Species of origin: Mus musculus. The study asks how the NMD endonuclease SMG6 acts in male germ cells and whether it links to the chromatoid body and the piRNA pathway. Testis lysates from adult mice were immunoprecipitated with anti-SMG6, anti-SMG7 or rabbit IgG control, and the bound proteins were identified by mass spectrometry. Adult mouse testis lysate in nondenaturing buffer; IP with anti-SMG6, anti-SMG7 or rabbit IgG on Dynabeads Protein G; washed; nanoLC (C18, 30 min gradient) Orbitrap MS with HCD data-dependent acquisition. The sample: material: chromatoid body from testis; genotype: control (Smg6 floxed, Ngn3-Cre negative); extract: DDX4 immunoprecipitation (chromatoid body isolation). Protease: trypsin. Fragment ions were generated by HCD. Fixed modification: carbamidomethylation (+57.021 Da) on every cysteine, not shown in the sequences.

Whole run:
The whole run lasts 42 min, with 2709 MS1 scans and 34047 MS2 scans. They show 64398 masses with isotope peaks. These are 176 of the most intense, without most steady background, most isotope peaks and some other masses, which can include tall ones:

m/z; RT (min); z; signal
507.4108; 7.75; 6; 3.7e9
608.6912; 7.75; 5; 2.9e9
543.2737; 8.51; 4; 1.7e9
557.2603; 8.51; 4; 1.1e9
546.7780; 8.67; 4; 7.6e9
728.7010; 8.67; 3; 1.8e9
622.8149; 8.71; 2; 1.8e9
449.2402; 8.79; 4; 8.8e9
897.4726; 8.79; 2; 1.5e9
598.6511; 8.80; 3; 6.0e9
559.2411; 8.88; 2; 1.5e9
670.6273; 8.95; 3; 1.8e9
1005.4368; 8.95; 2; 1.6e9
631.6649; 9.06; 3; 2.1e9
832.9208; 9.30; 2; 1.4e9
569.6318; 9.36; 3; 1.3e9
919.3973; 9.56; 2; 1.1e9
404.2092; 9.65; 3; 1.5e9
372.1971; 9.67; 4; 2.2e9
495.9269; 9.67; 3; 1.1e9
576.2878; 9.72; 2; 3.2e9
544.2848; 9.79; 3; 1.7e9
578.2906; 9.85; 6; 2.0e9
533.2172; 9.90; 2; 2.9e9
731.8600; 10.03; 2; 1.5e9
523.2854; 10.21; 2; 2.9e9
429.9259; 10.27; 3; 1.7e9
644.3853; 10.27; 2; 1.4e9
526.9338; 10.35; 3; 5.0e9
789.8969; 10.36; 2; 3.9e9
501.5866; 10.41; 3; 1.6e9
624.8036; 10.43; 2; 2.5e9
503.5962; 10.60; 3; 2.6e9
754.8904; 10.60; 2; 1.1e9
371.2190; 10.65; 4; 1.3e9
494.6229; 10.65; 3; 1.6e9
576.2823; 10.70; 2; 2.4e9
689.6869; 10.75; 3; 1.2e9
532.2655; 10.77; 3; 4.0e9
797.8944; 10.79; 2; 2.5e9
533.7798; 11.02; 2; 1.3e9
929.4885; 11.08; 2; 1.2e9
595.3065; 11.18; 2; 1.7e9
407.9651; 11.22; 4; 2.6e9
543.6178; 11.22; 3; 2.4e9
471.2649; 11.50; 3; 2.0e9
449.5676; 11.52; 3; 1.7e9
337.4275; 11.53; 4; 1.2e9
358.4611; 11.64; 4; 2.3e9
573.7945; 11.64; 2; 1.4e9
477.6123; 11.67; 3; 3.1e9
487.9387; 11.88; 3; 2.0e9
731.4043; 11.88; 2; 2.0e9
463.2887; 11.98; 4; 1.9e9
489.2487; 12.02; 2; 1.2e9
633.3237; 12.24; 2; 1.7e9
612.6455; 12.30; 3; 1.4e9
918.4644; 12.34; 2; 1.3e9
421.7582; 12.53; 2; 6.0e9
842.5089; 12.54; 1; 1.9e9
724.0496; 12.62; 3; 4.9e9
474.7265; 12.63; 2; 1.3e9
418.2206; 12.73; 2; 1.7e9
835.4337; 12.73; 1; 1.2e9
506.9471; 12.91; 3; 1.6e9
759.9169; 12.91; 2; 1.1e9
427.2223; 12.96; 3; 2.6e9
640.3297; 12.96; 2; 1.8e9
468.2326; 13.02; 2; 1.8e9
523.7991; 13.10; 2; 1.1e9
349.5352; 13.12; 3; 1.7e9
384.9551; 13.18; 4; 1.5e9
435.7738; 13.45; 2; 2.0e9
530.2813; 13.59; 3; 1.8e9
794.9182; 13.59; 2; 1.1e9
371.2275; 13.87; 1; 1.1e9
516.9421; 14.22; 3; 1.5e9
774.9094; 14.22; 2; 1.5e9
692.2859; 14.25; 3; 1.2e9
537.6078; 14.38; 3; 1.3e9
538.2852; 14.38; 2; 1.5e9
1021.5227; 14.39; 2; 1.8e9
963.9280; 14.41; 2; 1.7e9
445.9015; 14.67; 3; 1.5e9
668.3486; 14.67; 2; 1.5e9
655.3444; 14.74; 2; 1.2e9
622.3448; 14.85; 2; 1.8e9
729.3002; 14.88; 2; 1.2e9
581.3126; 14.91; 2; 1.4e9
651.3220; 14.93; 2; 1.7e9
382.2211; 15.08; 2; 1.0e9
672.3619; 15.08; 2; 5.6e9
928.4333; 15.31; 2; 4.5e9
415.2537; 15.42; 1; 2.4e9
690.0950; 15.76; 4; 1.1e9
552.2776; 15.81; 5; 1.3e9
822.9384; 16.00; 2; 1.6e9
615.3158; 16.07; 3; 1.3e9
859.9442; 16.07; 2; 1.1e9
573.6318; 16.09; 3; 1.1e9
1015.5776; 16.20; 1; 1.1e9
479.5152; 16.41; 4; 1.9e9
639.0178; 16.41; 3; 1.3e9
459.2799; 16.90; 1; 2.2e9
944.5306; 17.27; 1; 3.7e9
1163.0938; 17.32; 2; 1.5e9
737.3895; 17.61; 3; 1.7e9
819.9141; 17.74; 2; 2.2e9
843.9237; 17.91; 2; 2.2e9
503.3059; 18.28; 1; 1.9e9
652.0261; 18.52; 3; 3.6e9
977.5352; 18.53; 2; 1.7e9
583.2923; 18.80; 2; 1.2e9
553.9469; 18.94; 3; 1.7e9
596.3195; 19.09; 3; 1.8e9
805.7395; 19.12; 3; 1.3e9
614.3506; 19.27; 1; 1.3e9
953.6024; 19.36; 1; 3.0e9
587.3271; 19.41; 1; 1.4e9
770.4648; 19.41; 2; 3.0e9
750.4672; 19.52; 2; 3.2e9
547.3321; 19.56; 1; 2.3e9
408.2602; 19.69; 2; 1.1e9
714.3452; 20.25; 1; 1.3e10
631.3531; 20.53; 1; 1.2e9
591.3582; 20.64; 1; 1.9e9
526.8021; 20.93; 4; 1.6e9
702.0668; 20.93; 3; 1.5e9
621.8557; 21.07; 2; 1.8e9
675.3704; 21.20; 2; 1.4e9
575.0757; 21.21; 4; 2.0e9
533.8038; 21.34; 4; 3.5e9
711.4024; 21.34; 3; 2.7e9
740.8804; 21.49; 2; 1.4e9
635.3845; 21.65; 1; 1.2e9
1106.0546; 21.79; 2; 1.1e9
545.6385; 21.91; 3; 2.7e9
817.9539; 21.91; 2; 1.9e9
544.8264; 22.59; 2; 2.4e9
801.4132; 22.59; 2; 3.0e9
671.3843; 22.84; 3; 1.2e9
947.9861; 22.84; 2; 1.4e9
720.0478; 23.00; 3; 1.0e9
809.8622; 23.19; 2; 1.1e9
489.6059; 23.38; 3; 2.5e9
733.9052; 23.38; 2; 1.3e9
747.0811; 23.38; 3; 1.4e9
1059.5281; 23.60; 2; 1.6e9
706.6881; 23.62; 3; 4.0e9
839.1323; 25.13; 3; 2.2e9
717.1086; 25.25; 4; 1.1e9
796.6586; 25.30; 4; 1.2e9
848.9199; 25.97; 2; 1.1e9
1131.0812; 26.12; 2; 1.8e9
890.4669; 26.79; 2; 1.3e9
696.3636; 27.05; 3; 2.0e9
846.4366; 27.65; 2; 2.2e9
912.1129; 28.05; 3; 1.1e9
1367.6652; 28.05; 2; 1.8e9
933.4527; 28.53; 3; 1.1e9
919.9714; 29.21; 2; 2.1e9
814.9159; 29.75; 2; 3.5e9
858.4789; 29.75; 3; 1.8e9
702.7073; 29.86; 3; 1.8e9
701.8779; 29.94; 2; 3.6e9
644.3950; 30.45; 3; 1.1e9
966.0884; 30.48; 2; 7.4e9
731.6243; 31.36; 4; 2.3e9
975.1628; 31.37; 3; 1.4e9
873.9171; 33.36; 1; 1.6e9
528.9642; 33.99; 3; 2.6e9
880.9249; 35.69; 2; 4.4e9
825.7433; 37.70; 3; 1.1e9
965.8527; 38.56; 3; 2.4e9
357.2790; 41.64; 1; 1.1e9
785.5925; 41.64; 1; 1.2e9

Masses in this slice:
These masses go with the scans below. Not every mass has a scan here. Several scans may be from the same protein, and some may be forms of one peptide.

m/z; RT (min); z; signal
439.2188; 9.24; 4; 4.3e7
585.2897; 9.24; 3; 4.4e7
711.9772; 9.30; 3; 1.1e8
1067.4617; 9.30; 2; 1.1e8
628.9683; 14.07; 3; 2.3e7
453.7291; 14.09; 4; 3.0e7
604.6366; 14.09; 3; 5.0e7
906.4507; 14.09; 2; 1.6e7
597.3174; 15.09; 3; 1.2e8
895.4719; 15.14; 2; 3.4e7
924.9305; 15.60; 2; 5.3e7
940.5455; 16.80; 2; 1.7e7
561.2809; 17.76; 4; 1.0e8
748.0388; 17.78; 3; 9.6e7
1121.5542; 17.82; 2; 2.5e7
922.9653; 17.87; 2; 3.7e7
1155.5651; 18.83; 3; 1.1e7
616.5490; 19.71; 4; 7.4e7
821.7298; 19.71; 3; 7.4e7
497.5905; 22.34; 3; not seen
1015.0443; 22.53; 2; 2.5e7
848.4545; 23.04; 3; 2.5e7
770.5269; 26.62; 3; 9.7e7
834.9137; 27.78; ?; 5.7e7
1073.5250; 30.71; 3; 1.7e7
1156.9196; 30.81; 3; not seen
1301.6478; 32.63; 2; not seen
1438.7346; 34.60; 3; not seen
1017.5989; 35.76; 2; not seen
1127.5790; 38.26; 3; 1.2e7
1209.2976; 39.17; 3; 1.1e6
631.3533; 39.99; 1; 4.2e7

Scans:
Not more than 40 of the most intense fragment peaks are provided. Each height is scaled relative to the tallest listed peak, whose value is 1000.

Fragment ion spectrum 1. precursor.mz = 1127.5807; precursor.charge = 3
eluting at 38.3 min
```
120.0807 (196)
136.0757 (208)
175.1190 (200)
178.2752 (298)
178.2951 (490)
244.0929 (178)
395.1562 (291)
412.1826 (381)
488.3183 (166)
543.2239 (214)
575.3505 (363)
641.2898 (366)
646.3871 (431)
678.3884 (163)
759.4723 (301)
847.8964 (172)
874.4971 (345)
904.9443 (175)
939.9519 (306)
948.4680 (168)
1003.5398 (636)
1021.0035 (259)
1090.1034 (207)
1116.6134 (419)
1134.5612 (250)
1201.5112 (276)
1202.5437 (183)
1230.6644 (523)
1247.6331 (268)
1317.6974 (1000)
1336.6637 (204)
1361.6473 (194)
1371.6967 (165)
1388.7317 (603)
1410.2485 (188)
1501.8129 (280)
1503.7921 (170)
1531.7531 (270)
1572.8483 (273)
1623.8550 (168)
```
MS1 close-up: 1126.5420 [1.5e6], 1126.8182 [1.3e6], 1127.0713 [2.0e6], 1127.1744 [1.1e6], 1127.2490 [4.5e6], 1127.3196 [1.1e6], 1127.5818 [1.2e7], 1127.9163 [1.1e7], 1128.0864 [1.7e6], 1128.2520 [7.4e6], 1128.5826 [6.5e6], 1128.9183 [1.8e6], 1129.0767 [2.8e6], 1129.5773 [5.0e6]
Peaks accounted for:
- 175.1190: y1 +R
- 488.3183: y4 +TLV
- 575.3505: y5 +S
- 646.3871: y6 +A
- 759.4723: y7 +I
- 874.4971: y8 +D
- 1003.5398: y9 +E
- 1116.6134: y10 +L
- 1230.6644: y11 +N
- 1317.6974: y12 +S
- 1388.7317: y13 +A
- 1501.8129: y14 +L
- 1572.8483: y15 +A
- 1090.1034: y20++
- 1410.2485: y26++
- 244.0929: b3 +GAD
- 1201.5112: b12
- 847.8964: b16++
- 939.9519: b18++ +LA
- 1371.6967: y13-NH3
- 543.2239: b6-H2O
- 641.2898: int PDEKGN
Top candidate: GADMSVPDEKGNPPLWLALASNLEDIASTLVR isolated at M+1 (confidence 90%)

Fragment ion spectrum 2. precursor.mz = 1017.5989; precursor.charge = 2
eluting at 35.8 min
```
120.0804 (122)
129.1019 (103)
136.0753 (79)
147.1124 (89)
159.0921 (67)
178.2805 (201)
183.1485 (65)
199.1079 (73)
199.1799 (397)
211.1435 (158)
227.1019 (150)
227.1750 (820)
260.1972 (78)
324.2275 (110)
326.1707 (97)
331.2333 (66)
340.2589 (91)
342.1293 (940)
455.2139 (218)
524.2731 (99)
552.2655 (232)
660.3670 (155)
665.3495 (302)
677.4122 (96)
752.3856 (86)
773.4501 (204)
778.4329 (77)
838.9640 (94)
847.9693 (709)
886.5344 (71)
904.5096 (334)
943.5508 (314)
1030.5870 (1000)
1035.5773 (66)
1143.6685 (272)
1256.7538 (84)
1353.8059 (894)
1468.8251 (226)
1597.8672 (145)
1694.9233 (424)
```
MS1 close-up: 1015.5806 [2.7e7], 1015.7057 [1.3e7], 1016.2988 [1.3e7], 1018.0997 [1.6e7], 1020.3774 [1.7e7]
Peaks accounted for:
- 147.1124: y1 +K
- 260.1972: y2 +L
- 331.2333: y3 +A
- 660.3670: y6 +NSQ
- 773.4501: y7 +L
- 886.5344: y8 +L
- 943.5508: y9 +G
- 1030.5870: y10 +S
- 1143.6685: y11 +I
- 1256.7538: y12 +L
- 1353.8059: y13 +P
- 677.4122: y13++
- 1468.8251: y14 +D
- 1597.8672: y15 +E
- 1694.9233: y16 +P
- 847.9693: y16++
- 904.5096: y17++ +L
- 227.1750: b2 +LL
- 340.2589: b3 +L
- 778.4329: b7
- 129.1019: y1-H2O
- 838.9640: y16-H2O++
- 199.1799: a2
- 183.1485: int LP-CO
- 199.1079: int PE-CO
- 211.1435: int LP
- 227.1019: int PE
- 324.2275: int LLP
- 326.1707: int DPL
- 342.1293: int PED
- 455.2139: int LPED
- 552.2655: int PEDPL
- 665.3495: int PEDPLI
Top candidate: LLLPEDPLISGLLNSQALK (confidence 99%)
Protein: Fatty acid synthase (Fasn, P19096)

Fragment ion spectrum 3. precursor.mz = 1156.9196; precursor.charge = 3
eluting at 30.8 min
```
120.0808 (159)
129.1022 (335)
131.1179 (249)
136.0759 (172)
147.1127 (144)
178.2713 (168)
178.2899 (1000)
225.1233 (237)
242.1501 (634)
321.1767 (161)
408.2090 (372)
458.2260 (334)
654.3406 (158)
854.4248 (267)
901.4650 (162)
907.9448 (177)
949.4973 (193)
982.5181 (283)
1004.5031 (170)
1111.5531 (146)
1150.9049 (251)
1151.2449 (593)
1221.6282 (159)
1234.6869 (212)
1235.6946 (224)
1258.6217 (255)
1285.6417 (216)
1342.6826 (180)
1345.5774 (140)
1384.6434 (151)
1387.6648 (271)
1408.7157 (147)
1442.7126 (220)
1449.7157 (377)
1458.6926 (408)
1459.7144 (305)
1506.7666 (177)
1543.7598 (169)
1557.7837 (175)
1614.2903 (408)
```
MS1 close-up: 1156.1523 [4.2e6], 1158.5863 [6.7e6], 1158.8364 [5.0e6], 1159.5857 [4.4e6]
Peaks accounted for:
- 147.1127: y1 +K
- 321.1767: y3 +SS
- 408.2090: y4 +S
- 654.3406: y6 +FV
- 854.4248: y8 +AE
- 982.5181: y9 +K
- 1111.5531: y10 +E
- 1258.6217: y11 +F
- 1387.6648: y12 +E
- 1458.6926: y13 +A
- 1557.7837: y14 +V
- 907.9448: y16++ +EQ
- 1449.7157: y25++
- 1614.2903: y28++ +TDI
- 242.1501: b2 +LQ
- 458.2260: b4 +TD
- 129.1022: y1-H2O
- 225.1233: b2-NH3
- 1150.9049: precursor-H2O+++
- 1151.2449: precursor-NH3+++
- 120.0808: F immonium
Top candidate: LQTDISELENRELLEQVAEFEKAEFVSSSK (confidence 99%)
Protein: Leucine zipper transcription factor-like protein 1 (Lztfl1, Q9JHQ5)

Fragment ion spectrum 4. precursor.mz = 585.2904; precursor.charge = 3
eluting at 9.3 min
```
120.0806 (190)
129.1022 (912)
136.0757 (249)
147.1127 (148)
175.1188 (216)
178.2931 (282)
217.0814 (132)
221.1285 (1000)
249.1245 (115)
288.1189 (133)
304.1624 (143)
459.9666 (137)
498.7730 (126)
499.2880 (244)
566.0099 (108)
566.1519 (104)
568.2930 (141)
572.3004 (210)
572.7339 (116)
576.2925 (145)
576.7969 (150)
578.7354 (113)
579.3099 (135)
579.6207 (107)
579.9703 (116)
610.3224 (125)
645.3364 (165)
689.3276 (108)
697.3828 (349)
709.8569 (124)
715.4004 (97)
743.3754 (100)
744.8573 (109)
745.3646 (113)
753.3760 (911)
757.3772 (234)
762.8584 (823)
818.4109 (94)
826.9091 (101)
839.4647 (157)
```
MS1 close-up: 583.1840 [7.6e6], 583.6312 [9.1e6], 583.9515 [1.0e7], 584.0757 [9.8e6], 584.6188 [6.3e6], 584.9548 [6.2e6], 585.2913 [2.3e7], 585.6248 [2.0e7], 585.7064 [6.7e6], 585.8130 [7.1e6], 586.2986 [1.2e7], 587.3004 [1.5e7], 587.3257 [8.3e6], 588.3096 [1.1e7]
Peaks accounted for:
- 147.1127: y1 +K
- 645.3364: y11++
- 709.8569: y12++ +E
- 753.3760: y13++ +S
- 826.9091: y14++ +F
- 249.1245: b2 +TF
- 689.3276: b12++
- 129.1022: y1-H2O
- 744.8573: y13-NH3++
- 221.1285: a2
- 579.6207: precursor-NH3+++
- 288.1189: int SEA
- 120.0806: F immonium
- 745.3646: y13-NH3++ iso1
Top candidate: TFSEALDEKNKNTEK (confidence 90%)
Protein: Protein SIX6OS1 (Six6os1, Q9CTN5)

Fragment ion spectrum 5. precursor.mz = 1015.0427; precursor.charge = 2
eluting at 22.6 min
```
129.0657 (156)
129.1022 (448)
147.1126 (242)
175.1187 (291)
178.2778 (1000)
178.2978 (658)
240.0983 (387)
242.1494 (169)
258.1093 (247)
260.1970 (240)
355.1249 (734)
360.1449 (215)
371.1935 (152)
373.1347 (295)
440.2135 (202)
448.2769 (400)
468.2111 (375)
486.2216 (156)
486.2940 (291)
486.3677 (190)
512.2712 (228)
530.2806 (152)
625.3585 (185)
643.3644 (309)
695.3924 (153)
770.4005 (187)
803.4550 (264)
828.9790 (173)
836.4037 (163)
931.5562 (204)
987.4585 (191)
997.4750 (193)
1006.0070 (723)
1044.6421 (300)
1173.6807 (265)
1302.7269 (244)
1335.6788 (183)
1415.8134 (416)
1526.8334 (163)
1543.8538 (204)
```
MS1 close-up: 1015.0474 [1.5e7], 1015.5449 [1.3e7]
Peaks accounted for:
- 147.1126: y1 +K
- 260.1970: y2 +L
- 448.2769: y4 +ST
- 803.4550: y7 +QQV
- 931.5562: y8 +K
- 1044.6421: y9 +L
- 1173.6807: y10 +E
- 1302.7269: y11 +E
- 1415.8134: y12 +L
- 828.9790: y14++ +LQ
- 258.1093: b2 +EQ
- 373.1347: b3 +D
- 486.2216: b4 +L
- 129.1022: y1-H2O
- 1526.8334: y13-NH3
- 240.0983: b2-H2O
- 355.1249: b3-H2O
- 468.2111: b4-H2O
- 242.1494: int LQ
- 371.1935: int QLE
Top candidate: EQDLQLEELKQQVSTLK (confidence 99%)
Protein: General vesicular transport factor p115 (Uso1, Q9Z1Z0)

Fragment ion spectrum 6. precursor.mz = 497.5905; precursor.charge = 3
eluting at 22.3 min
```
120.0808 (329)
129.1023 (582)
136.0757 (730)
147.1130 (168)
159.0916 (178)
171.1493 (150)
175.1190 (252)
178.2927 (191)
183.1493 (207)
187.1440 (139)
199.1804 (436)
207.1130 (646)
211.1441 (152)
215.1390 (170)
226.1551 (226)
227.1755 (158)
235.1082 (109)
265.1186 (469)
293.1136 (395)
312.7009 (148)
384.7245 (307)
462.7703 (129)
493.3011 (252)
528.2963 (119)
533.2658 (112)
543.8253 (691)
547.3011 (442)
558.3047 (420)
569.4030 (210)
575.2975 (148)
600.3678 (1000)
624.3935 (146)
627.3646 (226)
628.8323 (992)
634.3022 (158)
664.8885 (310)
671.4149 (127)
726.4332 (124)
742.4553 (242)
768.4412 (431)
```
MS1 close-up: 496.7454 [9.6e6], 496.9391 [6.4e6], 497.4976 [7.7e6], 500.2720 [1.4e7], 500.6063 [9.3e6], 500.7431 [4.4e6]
Peaks accounted for:
- 175.1190: y1 +R
- 547.3011: y9++
- 628.8323: y10++ +Y
- 235.1082: b2 +SF
- 207.1130: a2
- 120.0808: F immonium
- 136.0757: Y immonium
Top candidate: SFYGTALFLCRR (confidence 70%)
Protein: Fatty acid synthase (Fasn, P19096), if the peptide is right

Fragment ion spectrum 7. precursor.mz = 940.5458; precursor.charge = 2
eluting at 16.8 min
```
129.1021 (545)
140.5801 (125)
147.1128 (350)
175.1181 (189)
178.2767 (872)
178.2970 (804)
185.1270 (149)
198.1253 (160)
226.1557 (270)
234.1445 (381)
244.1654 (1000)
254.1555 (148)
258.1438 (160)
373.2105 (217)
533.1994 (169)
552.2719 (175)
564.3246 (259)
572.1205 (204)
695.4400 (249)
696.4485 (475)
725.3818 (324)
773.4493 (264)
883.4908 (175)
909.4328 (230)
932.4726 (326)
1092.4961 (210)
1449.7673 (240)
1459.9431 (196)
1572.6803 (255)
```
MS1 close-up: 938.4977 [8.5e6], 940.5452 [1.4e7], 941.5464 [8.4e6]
Peaks accounted for: nothing assigned
Top candidate: unknown

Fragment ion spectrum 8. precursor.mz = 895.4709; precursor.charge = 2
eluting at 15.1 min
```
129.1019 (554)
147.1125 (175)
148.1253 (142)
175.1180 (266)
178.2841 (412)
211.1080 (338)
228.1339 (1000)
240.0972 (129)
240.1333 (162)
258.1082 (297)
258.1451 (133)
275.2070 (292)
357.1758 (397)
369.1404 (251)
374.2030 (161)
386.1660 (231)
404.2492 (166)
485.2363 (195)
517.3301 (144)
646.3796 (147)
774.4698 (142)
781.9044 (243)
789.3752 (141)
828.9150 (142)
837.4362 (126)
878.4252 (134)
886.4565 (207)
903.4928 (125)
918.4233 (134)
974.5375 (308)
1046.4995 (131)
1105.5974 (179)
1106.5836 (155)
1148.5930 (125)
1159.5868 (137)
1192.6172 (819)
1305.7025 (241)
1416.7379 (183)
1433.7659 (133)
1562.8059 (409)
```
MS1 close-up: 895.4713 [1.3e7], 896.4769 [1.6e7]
Peaks accounted for:
- 147.1125: y1 +K
- 275.2070: y2 +K
- 404.2492: y3 +E
- 517.3301: y4 +L
- 646.3796: y5 +E
- 774.4698: y6 +K
- 974.5375: y8 +AE
- 1105.5974: y9 +M
- 1192.6172: y10 +S
- 1305.7025: y11 +L
- 1433.7659: y12 +Q
- 1562.8059: y13 +E
- 781.9044: y13++
- 228.1339: b2 +VQ
- 357.1758: b3 +E
- 485.2363: b4 +Q
- 129.1019: y1-H2O
- 1416.7379: y12-NH3
- 211.1080: b2-NH3
- 886.4565: precursor-H2O++
- 240.0972: int QE-H2O
- 240.1333: int EK-H2O
- 258.1082: int QE
- 258.1451: int EK
- 386.1660: int QEQ
Top candidate: VQEQLSMAEKELEKK (confidence 99%)
Protein: Leucine zipper transcription factor-like protein 1 (Lztfl1, Q9JHQ5)

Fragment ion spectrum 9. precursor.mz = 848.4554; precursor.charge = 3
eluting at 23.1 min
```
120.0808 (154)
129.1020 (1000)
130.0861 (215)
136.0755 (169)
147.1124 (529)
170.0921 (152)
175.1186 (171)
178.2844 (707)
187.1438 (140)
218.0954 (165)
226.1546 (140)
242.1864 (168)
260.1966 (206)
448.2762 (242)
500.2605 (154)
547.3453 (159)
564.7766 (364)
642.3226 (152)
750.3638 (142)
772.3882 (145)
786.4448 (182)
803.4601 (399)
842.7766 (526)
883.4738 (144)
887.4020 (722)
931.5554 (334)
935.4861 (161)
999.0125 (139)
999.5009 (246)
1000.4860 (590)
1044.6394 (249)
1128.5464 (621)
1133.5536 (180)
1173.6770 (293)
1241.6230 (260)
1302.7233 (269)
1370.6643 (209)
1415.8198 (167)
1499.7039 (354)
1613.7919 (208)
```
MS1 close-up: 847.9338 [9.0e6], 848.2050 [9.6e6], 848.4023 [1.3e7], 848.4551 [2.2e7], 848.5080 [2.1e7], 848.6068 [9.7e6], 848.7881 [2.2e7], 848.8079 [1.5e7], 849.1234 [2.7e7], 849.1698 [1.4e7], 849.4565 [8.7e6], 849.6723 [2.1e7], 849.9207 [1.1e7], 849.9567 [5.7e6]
Against scan 5, the neutral mass is about 514.27 Da heavier. Shared peaks include scan 5's y2, y4, y7, y8, y9, y10, y11 and y12. Moved by the same mass: that scan's b3 to 887.4020 (b7 here), b4 to 1000.4860 (b8 here).
Peaks accounted for:
- 147.1124: y1 +K
- 260.1966: y2 +L
- 448.2762: y4 +ST
- 547.3453: y5 +V
- 803.4601: y7 +QQ
- 931.5554: y8 +K
- 1044.6394: y9 +L
- 1173.6770: y10 +E
- 1302.7233: y11 +E
- 1415.8198: y12 +L
- 887.4020: b7
- 1000.4860: b8 +L
- 1128.5464: b9 +Q
- 564.7766: b9++
- 1241.6230: b10 +L
- 1370.6643: b11 +E
- 1499.7039: b12 +E
- 750.3638: b12++
- 999.0125: b16++
- 129.1020: y1-H2O
- 130.0861: y1-NH3
- 242.1864: y2-H2O
- 218.0954: a2
- 842.7766: precursor-NH3+++
Top candidate: NMIREQDLQLEELKQQVSTLK (confidence 99%)
Protein: General vesicular transport factor p115 (Uso1, Q9Z1Z0)

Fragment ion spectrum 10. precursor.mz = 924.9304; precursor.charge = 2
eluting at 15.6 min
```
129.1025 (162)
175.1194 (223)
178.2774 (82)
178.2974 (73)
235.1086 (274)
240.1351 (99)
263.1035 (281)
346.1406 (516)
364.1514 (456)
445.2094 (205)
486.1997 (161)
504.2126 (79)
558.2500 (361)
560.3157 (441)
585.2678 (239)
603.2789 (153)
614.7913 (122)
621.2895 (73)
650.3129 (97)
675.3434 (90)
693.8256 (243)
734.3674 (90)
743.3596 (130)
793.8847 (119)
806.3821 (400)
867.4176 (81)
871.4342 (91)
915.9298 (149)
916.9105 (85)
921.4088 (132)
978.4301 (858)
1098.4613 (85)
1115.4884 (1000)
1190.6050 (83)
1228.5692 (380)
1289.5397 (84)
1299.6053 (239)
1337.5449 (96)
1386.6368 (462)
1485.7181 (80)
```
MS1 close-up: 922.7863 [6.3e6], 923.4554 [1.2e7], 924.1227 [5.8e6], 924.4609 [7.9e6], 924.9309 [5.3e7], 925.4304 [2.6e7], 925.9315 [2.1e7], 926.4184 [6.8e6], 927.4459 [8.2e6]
Peaks accounted for:
- 175.1194: y1 +R
- 560.3157: y4 +QKE
- 675.3434: y5 +D
- 806.3821: y6 +M
- 921.4088: y7 +D
- 978.4301: y8 +G
- 1115.4884: y9 +H
- 558.2500: y9++
- 1228.5692: y10 +L
- 614.7913: y10++
- 1299.6053: y11 +A
- 650.3129: y11++
- 1386.6368: y12 +S
- 693.8256: y12++
- 1485.7181: y13 +V
- 743.3596: y13++
- 793.8847: y14++ +T
- 867.4176: y15++ +F
- 263.1035: b2 +DF
- 364.1514: b3 +T
- 621.2895: b6 +VSA
- 734.3674: b7 +L
- 871.4342: b8 +H
- 1289.5397: b12
- 1098.4613: y9-NH3
- 346.1406: b3-H2O
- 445.2094: b4-H2O
- 603.2789: b6-H2O
- 235.1086: a2
- 915.9298: precursor-H2O++
Top candidate: DFTVSALHGDMDQKER (confidence 99%)
Protein: Eukaryotic initiation factor 4A-II (Eif4a2, P10630)

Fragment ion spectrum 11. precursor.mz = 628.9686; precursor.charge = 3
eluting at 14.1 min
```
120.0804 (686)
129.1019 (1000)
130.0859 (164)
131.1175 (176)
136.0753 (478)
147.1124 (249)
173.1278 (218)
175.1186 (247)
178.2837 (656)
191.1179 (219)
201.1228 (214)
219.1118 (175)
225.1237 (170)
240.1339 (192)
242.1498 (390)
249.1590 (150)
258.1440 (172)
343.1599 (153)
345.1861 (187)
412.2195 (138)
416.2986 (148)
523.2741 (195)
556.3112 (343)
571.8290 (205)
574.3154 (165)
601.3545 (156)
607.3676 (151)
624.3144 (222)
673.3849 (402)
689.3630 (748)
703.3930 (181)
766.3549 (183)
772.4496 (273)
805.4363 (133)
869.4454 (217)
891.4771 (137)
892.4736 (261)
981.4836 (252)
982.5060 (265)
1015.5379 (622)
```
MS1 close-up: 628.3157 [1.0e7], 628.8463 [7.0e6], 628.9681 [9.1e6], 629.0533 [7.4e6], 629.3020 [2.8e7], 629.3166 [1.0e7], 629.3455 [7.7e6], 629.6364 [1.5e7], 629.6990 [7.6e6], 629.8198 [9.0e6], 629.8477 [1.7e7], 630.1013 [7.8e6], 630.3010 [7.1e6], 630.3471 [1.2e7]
Peaks accounted for: nothing assigned
Top candidate: not identified

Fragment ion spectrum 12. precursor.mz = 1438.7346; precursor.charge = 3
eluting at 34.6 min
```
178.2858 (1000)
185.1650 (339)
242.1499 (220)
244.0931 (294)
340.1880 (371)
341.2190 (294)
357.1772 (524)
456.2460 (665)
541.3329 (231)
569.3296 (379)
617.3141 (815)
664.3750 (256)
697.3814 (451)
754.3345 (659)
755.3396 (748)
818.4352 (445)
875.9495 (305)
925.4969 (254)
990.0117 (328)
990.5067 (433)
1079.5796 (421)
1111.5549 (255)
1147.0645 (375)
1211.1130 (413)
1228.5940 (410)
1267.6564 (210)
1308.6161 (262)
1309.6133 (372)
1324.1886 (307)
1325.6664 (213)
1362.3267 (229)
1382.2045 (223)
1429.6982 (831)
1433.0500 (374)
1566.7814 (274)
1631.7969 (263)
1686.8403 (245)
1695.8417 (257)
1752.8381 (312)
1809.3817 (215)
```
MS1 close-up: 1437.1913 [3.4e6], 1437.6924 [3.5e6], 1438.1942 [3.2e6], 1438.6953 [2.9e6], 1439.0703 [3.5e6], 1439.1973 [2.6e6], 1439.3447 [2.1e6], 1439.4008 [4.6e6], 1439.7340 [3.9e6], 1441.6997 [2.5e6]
Peaks accounted for:
- 1079.5796: y9
- 818.4352: y14++
- 875.9495: y15++ +D
- 990.0117: y17++ +LD
- 1111.5549: y19++ +QD
- 1147.0645: y20++ +A
- 1211.1130: y21++ +K
- 1267.6564: y22++ +L
- 1324.1886: y23++ +L
- 1566.7814: y27++
- 1752.8381: y30++ +DQE
- 1809.3817: y31++ +L
- 341.2190: b3 +VLQ
- 456.2460: b4 +D
- 569.3296: b5 +L
- 697.3814: b6 +Q
- 925.4969: b8 +LD
- 1686.8403: y29-NH3++
- 1695.8417: b30-NH3++
- 185.1650: a2
- 541.3329: a5
- 1433.0500: precursor-NH3+++
- 242.1499: int LQ
- 244.0931: int QD
- 357.1772: int LQD
- 990.5067: y17++ iso1
Top candidate: VLQDLQLDQENQQDLLKAQDLDDLENTVATLRSEFQK (confidence 90%)
Protein: Leucine zipper transcription factor-like protein 1 (Lztfl1, Q9JHQ5)

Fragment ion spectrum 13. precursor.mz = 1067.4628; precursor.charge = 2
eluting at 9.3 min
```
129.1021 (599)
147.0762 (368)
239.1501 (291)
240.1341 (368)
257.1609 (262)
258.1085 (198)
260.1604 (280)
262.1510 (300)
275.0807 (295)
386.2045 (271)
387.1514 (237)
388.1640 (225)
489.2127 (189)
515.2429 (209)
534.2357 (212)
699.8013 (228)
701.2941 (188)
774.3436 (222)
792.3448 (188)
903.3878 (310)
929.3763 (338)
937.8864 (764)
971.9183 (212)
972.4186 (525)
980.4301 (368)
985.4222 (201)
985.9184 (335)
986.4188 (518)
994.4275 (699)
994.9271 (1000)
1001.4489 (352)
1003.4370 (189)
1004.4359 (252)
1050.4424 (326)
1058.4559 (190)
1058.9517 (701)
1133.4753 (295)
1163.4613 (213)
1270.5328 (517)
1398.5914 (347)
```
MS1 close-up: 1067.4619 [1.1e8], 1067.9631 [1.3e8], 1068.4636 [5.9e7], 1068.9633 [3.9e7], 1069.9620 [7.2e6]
Peaks accounted for:
- 147.0762: y1 +Q
- 260.1604: y2 +L
- 534.2357: y4 +CN
- 1001.4489: y8
- 257.1609: b2 +KQ
- 386.2045: b3 +E
- 515.2429: b4 +E
- 774.3436: b6 +QM
- 903.3878: b7 +E
- 1004.4359: b8 +T
- 1133.4753: b9 +E
- 1270.5328: b10 +H
- 1398.5914: b11 +Q
- 699.8013: b11++
- 937.8864: b15++
- 994.4275: b16++ +L
- 239.1501: b2-H2O
- 240.1341: b2-NH3
- 986.4188: b8-H2O
- 792.3448: b13-NH3++
- 929.3763: b15-NH3++
- 985.4222: b16-H2O++
- 985.9184: b16-NH3++
- 1058.4559: precursor-H2O++
- 1058.9517: precursor-NH3++
- 258.1085: int QE
- 275.0807: int CN
- 387.1514: int QEE
- 388.1640: int CNL
- 489.2127: int TCNL
- 994.9271: b16++ iso1
Top candidate: KQEEQMETEHQTTCNLQ (confidence 99%)
Protein: Isoform 2 of PC4 and SFRS1-interacting protein (Psip1, Q99JF8-2)

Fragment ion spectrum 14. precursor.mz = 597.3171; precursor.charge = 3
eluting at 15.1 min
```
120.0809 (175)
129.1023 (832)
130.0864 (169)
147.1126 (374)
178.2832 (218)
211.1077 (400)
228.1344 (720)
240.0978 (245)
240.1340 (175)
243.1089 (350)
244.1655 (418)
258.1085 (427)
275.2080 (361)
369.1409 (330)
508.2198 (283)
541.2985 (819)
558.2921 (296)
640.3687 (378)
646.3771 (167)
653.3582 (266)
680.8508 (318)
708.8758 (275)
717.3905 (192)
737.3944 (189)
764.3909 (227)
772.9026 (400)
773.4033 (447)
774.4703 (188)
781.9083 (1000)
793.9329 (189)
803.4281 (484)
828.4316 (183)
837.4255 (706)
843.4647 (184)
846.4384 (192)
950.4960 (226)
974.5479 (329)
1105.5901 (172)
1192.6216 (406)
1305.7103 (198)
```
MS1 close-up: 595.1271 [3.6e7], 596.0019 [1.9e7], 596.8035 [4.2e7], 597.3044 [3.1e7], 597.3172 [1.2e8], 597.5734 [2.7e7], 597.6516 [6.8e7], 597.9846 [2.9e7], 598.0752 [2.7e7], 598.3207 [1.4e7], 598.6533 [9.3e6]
Same neutral mass as scan 8, at another charge and at about the same time. Shared peaks include that scan's y2, y5, y6, y8, y9, y10, y11 and y13++.
Peaks accounted for:
- 147.1126: y1 +K
- 275.2080: y2 +K
- 646.3771: y5 +ELE
- 774.4703: y6 +K
- 974.5479: y8 +AE
- 1105.5901: y9 +M
- 1192.6216: y10 +S
- 1305.7103: y11 +L
- 653.3582: y11++
- 717.3905: y12++ +Q
- 781.9083: y13++ +E
- 228.1344: b2 +VQ
- 129.1023: y1-H2O
- 130.0864: y1-NH3
- 708.8758: y12-NH3++
- 772.9026: y13-H2O++
- 837.4255: y14-NH3++
- 211.1077: b2-NH3
- 240.0978: int QE-H2O
- 258.1085: int QE
- 773.4033: y13-H2O++ iso1
Top candidate: VQEQLSMAEKELEKK (confidence 99%)
Protein: Leucine zipper transcription factor-like protein 1 (Lztfl1, Q9JHQ5)
Looks chimeric with: AGNFYVPAEPK (2+, m/z 596.80): b3 243.1089, y2 244.1655, y5 541.2985, y6 640.3687, y7 803.4281, y8 950.4960

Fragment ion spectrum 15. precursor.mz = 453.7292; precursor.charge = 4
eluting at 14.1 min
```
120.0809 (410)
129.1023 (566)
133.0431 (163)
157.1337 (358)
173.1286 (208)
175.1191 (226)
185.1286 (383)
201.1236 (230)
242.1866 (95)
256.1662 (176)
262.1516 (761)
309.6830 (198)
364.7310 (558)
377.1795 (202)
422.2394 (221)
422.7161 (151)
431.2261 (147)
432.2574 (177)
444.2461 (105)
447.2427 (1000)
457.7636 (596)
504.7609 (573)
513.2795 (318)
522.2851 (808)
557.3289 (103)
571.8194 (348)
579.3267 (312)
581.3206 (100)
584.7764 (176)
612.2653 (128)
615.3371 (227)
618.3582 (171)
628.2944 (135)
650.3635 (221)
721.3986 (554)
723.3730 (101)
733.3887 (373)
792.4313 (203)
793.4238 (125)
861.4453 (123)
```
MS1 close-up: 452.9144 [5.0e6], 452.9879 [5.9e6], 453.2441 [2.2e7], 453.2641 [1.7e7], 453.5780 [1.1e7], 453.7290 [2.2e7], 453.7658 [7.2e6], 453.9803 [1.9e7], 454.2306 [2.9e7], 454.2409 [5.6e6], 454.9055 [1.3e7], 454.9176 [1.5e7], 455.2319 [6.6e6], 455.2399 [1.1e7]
Peaks accounted for:
- 175.1191: y1 +R
- 262.1516: y2 +S
- 377.1795: y3 +D
- 618.3582: y5 +LK
- 309.6830: y5++
- 733.3887: y6 +D
- 861.4453: y7 +Q
- 431.2261: y7++
- 504.7609: y8++ +F
- 584.7764: y9++ +C
- 628.2944: y10++ +S
- 242.1866: b2 +LK
- 557.3289: b5 +TVD
- 422.7161: y7-NH3++
- 444.2461: int KTVD
- 120.0809: F immonium
- 133.0431: C(cam) immonium
Top candidate: LKTVDSCFQDLKDSR (confidence 99%)
Protein: Leucine zipper transcription factor-like protein 1 (Lztfl1, Q9JHQ5)

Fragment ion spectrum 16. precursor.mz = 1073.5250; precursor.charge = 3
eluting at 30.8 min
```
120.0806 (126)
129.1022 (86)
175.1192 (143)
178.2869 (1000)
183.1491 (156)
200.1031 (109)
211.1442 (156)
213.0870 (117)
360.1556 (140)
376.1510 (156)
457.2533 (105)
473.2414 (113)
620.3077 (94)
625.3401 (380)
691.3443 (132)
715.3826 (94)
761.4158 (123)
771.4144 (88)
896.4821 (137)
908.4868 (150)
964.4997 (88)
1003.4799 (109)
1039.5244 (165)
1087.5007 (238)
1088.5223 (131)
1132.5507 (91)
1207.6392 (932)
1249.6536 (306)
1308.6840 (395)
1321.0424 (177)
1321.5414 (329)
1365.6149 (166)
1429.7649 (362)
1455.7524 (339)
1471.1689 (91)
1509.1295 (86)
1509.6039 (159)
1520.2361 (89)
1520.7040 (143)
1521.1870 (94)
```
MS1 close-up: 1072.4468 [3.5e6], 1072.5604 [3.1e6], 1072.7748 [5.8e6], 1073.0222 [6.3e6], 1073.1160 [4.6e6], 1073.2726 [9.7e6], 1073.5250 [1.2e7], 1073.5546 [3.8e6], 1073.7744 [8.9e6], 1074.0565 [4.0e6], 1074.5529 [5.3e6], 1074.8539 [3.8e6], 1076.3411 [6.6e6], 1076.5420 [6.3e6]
Peaks accounted for:
- 1429.7649: y12
- 715.3826: y12++
- 1087.5007: b11
- 129.1022: y1-H2O
- 120.0806: F immonium
Top candidate: EGSADRLAGTEPACMELPAELLQLQDFQK isolated at M+1 (confidence 60%)
Protein: piRNA biogenesis protein EXD1 (Exd1, Q8CDF7), if the peptide is right

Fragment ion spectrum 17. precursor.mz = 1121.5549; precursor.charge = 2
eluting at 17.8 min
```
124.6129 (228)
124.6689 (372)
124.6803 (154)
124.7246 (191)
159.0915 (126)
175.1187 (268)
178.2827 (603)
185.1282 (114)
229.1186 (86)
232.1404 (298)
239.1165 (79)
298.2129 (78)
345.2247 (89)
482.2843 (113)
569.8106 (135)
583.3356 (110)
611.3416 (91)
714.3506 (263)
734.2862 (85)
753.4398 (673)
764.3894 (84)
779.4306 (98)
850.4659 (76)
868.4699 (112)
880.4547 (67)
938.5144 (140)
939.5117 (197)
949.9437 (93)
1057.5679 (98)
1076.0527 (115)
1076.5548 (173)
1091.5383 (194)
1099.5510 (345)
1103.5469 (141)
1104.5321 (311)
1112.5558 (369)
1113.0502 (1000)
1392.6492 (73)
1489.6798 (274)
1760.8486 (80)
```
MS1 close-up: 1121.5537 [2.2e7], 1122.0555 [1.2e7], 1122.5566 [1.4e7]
Peaks accounted for:
- 175.1187: y1 +R
- 232.1404: y2 +G
- 345.2247: y3 +I
- 482.2843: y4 +H
- 583.3356: y5 +T
- 753.4398: y7 +AV
- 868.4699: y8 +D
- 569.8106: y10++ +NR
- 714.3506: y12++ +CE
- 185.1282: b2 +IA
- 298.2129: b3 +I
- 1489.6798: b12
- 1760.8486: b15 +AVT
- 850.4659: y8-H2O
- 1112.5558: precursor-H2O++
- 1113.0502: precursor-NH3++
- 239.1165: int TH
- 159.0915: W immonium
Top candidate: IAIWTTECENRDAVTHIGR (confidence 99%)
Protein: Eukaryotic translation initiation factor 4E (Eif4e, P63073)

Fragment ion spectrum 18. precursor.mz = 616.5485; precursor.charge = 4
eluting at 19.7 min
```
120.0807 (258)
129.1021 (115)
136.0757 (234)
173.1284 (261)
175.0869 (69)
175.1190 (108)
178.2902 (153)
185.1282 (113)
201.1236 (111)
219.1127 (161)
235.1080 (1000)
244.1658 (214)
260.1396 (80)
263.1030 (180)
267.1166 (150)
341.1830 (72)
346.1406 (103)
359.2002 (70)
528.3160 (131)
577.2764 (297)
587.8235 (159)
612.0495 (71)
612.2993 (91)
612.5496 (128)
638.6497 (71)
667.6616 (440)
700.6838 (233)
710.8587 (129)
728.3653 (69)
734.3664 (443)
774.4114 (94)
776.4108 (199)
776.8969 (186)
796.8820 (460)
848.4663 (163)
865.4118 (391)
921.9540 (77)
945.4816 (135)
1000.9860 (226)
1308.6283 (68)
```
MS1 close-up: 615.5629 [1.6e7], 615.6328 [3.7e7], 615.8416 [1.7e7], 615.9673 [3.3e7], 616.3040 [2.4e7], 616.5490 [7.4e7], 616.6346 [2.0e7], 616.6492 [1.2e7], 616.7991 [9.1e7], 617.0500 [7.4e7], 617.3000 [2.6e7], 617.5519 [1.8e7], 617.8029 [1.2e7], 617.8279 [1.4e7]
Against scan 10, the neutral mass is about 614.32 Da heavier. Recurring here: scan 10's b2, b7 and y1. Moved by the same mass, divided by the ion's charge: scan 10's y9++ to 865.4118 (y14++ here), y10++ to 921.9540 (y15++ here), y12++ to 1000.9860 (y17++ here).
Peaks accounted for:
- 175.1190: y1 +R
- 587.8235: y9++
- 710.8587: y11++ +MD
- 796.8820: y13++ +GD
- 865.4118: y14++ +H
- 577.2764: y14+++
- 921.9540: y15++ +L
- 638.6497: y16+++ +A
- 1000.9860: y17++ +S
- 667.6616: y17+++
- 700.6838: y18+++ +V
- 263.1030: b2 +DF
- 734.3664: b7
- 346.1406: b3-H2O
- 235.1080: a2
- 612.0495: precursor-H2O++++
- 612.2993: precursor-NH3++++
- 173.1284: int TV-CO
- 185.1282: int AL
- 201.1236: int TV
- 120.0807: F immonium
- 612.5496: precursor-NH3++++ iso1
Top candidate: DFTVSALHGDMDQKERDVIMR (confidence 99%)
Protein: Eukaryotic initiation factor 4A-II (Eif4a2, P10630)

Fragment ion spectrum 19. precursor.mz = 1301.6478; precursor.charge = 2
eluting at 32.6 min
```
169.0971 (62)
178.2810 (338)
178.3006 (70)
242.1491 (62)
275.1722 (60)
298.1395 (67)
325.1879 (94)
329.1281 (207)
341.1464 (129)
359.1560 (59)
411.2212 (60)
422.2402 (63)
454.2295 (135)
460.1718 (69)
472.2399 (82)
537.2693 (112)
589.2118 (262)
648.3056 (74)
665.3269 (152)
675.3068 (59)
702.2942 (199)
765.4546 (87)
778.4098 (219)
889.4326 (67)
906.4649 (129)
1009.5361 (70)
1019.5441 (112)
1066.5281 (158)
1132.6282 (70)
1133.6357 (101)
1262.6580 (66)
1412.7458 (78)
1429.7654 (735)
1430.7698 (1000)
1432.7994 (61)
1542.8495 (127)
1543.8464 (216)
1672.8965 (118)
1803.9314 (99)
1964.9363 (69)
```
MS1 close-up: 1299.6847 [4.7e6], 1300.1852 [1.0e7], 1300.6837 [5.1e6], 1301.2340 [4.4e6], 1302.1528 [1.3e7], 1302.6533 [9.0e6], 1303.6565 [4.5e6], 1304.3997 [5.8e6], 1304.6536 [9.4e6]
Peaks accounted for:
- 275.1722: y2 +QK
- 422.2402: y3 +F
- 537.2693: y4 +D
- 665.3269: y5 +Q
- 778.4098: y6 +L
- 906.4649: y7 +Q
- 1019.5441: y8 +L
- 1132.6282: y9 +L
- 1429.7654: y12 +PAE
- 1542.8495: y13 +L
- 242.1491: b3 +LAG
- 472.2399: b5 +TE
- 648.3056: y5-NH3
- 889.4326: y7-NH3
- 1412.7458: y12-NH3
- 325.1879: b4-H2O
- 454.2295: b5-H2O
- 298.1395: int EPA
- 329.1281: int PAC
- 359.1560: int AGTE
- 411.2212: int ELPA
- 589.2118: int PACME
- 702.2942: int PACMEL
- 1430.7698: y12 iso1
- 1543.8464: y13 iso1
Top candidate: LAGTEPACMELPAELLQLQDFQK (confidence 99%)
Protein: piRNA biogenesis protein EXD1 (Exd1, Q8CDF7)

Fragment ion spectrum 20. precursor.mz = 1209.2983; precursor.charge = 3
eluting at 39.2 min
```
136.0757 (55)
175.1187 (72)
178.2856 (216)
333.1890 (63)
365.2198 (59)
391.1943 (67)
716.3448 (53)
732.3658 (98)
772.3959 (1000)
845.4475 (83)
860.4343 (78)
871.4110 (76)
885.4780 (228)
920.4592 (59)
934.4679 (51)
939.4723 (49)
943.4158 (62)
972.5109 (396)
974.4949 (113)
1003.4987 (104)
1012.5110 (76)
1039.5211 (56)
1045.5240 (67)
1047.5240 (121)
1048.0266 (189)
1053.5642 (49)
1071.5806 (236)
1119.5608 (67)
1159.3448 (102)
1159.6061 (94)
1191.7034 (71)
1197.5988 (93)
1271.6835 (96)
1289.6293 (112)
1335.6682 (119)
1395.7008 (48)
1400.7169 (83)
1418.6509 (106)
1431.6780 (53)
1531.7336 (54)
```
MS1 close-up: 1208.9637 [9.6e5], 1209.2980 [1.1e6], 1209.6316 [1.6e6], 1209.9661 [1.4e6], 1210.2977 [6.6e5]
Peaks accounted for:
- 175.1187: y1 +R
- 333.1890: y3 +SA
- 772.3959: y7
- 885.4780: y8 +I
- 972.5109: y9 +S
- 1071.5806: y10 +V
- 1271.6835: y12 +SL
- 1053.5642: y10-H2O
- 1119.5608: b11-H2O
Top candidate: TLFGNLMSSSVSALDTITTTALESLVSIPENVSAR isolated at M+1 (confidence 60%)
Protein: Kinesin-like protein KIF11 (Kif11, Q6P9P6), if the peptide is right

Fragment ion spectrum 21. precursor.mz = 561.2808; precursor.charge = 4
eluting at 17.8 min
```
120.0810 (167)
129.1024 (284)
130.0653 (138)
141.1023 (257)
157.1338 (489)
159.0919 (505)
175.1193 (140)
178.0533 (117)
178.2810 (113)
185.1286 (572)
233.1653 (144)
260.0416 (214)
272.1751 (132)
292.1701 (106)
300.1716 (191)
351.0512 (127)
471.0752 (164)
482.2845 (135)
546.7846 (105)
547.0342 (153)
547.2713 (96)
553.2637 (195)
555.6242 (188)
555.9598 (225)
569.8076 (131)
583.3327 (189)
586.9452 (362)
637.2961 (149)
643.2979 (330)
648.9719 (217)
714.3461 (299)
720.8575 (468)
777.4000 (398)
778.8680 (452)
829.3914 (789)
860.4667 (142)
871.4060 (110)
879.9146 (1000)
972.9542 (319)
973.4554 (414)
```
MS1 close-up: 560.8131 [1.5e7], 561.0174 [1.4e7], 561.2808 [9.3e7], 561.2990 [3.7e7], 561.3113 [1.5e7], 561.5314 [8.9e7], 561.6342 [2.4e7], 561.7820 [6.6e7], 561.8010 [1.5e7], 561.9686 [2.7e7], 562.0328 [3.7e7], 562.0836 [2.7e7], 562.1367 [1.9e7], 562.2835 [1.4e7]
Same neutral mass as scan 17, at another charge and at about the same time. The peaks in common include that scan's b2, y1, y4, y5, y10++ and y12++.
Peaks accounted for:
- 175.1193: y1 +R
- 482.2845: y4 +HIG
- 583.3327: y5 +T
- 292.1701: y5++
- 569.8076: y10++
- 714.3461: y12++ +CE
- 778.8680: y13++ +E
- 829.3914: y14++ +T
- 553.2637: y14+++
- 879.9146: y15++ +T
- 586.9452: y15+++
- 972.9542: y16++ +W
- 648.9719: y16+++
- 185.1286: b2 +IA
- 871.4060: y15-NH3++
- 157.1338: a2
- 272.1751: int IW-CO
- 300.1716: int IW
- 159.0919: W immonium
- 973.4554: y16++ iso1
Top candidate: IAIWTTECENRDAVTHIGR (confidence 99%)
Protein: Eukaryotic translation initiation factor 4E (Eif4e, P63073)

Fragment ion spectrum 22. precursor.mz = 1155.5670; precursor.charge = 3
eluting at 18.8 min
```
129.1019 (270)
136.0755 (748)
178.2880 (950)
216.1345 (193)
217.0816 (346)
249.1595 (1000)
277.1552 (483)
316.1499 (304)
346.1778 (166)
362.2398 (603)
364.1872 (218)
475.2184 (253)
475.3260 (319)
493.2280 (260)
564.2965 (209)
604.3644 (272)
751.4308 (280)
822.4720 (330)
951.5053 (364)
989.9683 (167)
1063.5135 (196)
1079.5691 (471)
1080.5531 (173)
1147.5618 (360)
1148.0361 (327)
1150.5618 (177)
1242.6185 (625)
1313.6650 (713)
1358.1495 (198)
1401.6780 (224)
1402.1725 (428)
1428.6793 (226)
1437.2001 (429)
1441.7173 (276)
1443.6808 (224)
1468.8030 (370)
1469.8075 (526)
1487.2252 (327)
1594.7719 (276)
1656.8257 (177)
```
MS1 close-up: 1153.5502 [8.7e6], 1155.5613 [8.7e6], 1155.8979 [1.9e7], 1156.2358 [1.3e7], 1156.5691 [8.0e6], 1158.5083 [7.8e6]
Peaks accounted for:
- 362.2398: y3 +SKK
- 475.3260: y4 +I
- 604.3644: y5 +E
- 751.4308: y6 +F
- 822.4720: y7 +A
- 951.5053: y8 +E
- 1079.5691: y9 +Q
- 1242.6185: y10 +Y
- 1313.6650: y11 +A
- 1441.7173: y12 +Q
- 1656.8257: y14 +SQ
- 1358.1495: y24++
- 1401.6780: y25++ +S
- 1437.2001: y26++ +A
- 1594.7719: y29++ +SEV
- 1063.5135: y29+++
- 277.1552: b2 +YL
- 364.1872: b3 +S
- 493.2280: b4 +E
- 129.1019: y1-H2O
- 1428.6793: y26-NH3++
- 346.1778: b3-H2O
- 475.2184: b4-H2O
- 249.1595: a2
- 216.1345: int SK
- 217.0816: int SE
- 316.1499: int SEV
- 136.0755: Y immonium
- 1402.1725: y25++ iso1
Top candidate: YLSEVASGENKQTTVSNSQQAYQEAFEISKK (confidence 99%)
Protein: 14-3-3 protein beta/alpha (Ywhab, Q9CQV8)

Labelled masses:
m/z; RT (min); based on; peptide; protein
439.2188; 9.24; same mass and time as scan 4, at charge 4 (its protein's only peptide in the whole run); TFSEALDEKNKNTEK; Six6os1 (rests on one peptide)
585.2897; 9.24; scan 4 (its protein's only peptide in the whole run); TFSEALDEKNKNTEK; Six6os1 (rests on one peptide)
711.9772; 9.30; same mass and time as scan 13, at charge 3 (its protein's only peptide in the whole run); KQEEQMETEHQTTCNLQ; Psip1 (rests on one peptide)
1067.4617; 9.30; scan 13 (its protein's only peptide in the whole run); KQEEQMETEHQTTCNLQ; Psip1 (rests on one peptide)
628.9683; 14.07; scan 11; unlabelled; -
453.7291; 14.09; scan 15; LKTVDSCFQDLKDSR; Lztfl1
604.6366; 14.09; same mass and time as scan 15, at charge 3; LKTVDSCFQDLKDSR; Lztfl1
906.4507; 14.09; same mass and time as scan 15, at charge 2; LKTVDSCFQDLKDSR; Lztfl1
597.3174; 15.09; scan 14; VQEQLSMAEKELEKK; Lztfl1
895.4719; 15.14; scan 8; VQEQLSMAEKELEKK; Lztfl1
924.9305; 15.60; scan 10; DFTVSALHGDMDQKER; Eif4a2
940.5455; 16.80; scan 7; unlabelled; -
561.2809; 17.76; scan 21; IAIWTTECENRDAVTHIGR; Eif4e
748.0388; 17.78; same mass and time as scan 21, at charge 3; IAIWTTECENRDAVTHIGR; Eif4e
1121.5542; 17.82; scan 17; IAIWTTECENRDAVTHIGR; Eif4e
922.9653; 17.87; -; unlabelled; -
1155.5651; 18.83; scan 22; YLSEVASGENKQTTVSNSQQAYQEAFEISKK; Ywhab
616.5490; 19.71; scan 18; DFTVSALHGDMDQKERDVIMR; Eif4a2
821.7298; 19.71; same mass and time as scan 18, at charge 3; DFTVSALHGDMDQKERDVIMR; Eif4a2
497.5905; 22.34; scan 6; SFYGTALFLCRR (uncertain); Fasn, if the peptide is right
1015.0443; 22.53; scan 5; EQDLQLEELKQQVSTLK; Uso1
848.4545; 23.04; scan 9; NMIREQDLQLEELKQQVSTLK; Uso1
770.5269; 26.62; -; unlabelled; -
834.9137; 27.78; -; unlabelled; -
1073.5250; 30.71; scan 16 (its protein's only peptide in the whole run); EGSADRLAGTEPACMELPAELLQLQDFQK isolated at M+1 (uncertain); Exd1, if the peptide is right (rests on one peptide)
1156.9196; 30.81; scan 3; LQTDISELENRELLEQVAEFEKAEFVSSSK; Lztfl1
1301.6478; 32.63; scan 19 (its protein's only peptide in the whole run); LAGTEPACMELPAELLQLQDFQK; Exd1 (rests on one peptide)
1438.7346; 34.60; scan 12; VLQDLQLDQENQQDLLKAQDLDDLENTVATLRSEFQK; Lztfl1
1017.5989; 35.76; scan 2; LLLPEDPLISGLLNSQALK; Fasn
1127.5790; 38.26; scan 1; GADMSVPDEKGNPPLWLALASNLEDIASTLVR isolated at M+1; -
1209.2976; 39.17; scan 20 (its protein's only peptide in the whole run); TLFGNLMSSSVSALDTITTTALESLVSIPENVSAR isolated at M+1 (uncertain); Kif11, if the peptide is right (rests on one peptide)
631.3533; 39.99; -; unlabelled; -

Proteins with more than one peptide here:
- Scans 3, 8, 12, 14 and 15: 4 peptides of Leucine zipper transcription factor-like protein 1 (Lztfl1, Q9JHQ5). These scans cover residues 29-43, 98-127, 188-224 and 250-264 of its 299 residues.
- Scans 5 and 9: 2 peptides of General vesicular transport factor p115 (Uso1, Q9Z1Z0). These scans cover residues 657-677 of its 959 residues.
- Scans 10 and 18: 2 peptides of Eukaryotic initiation factor 4A-II (Eif4a2, P10630). These scans cover residues 297-317 of its 407 residues.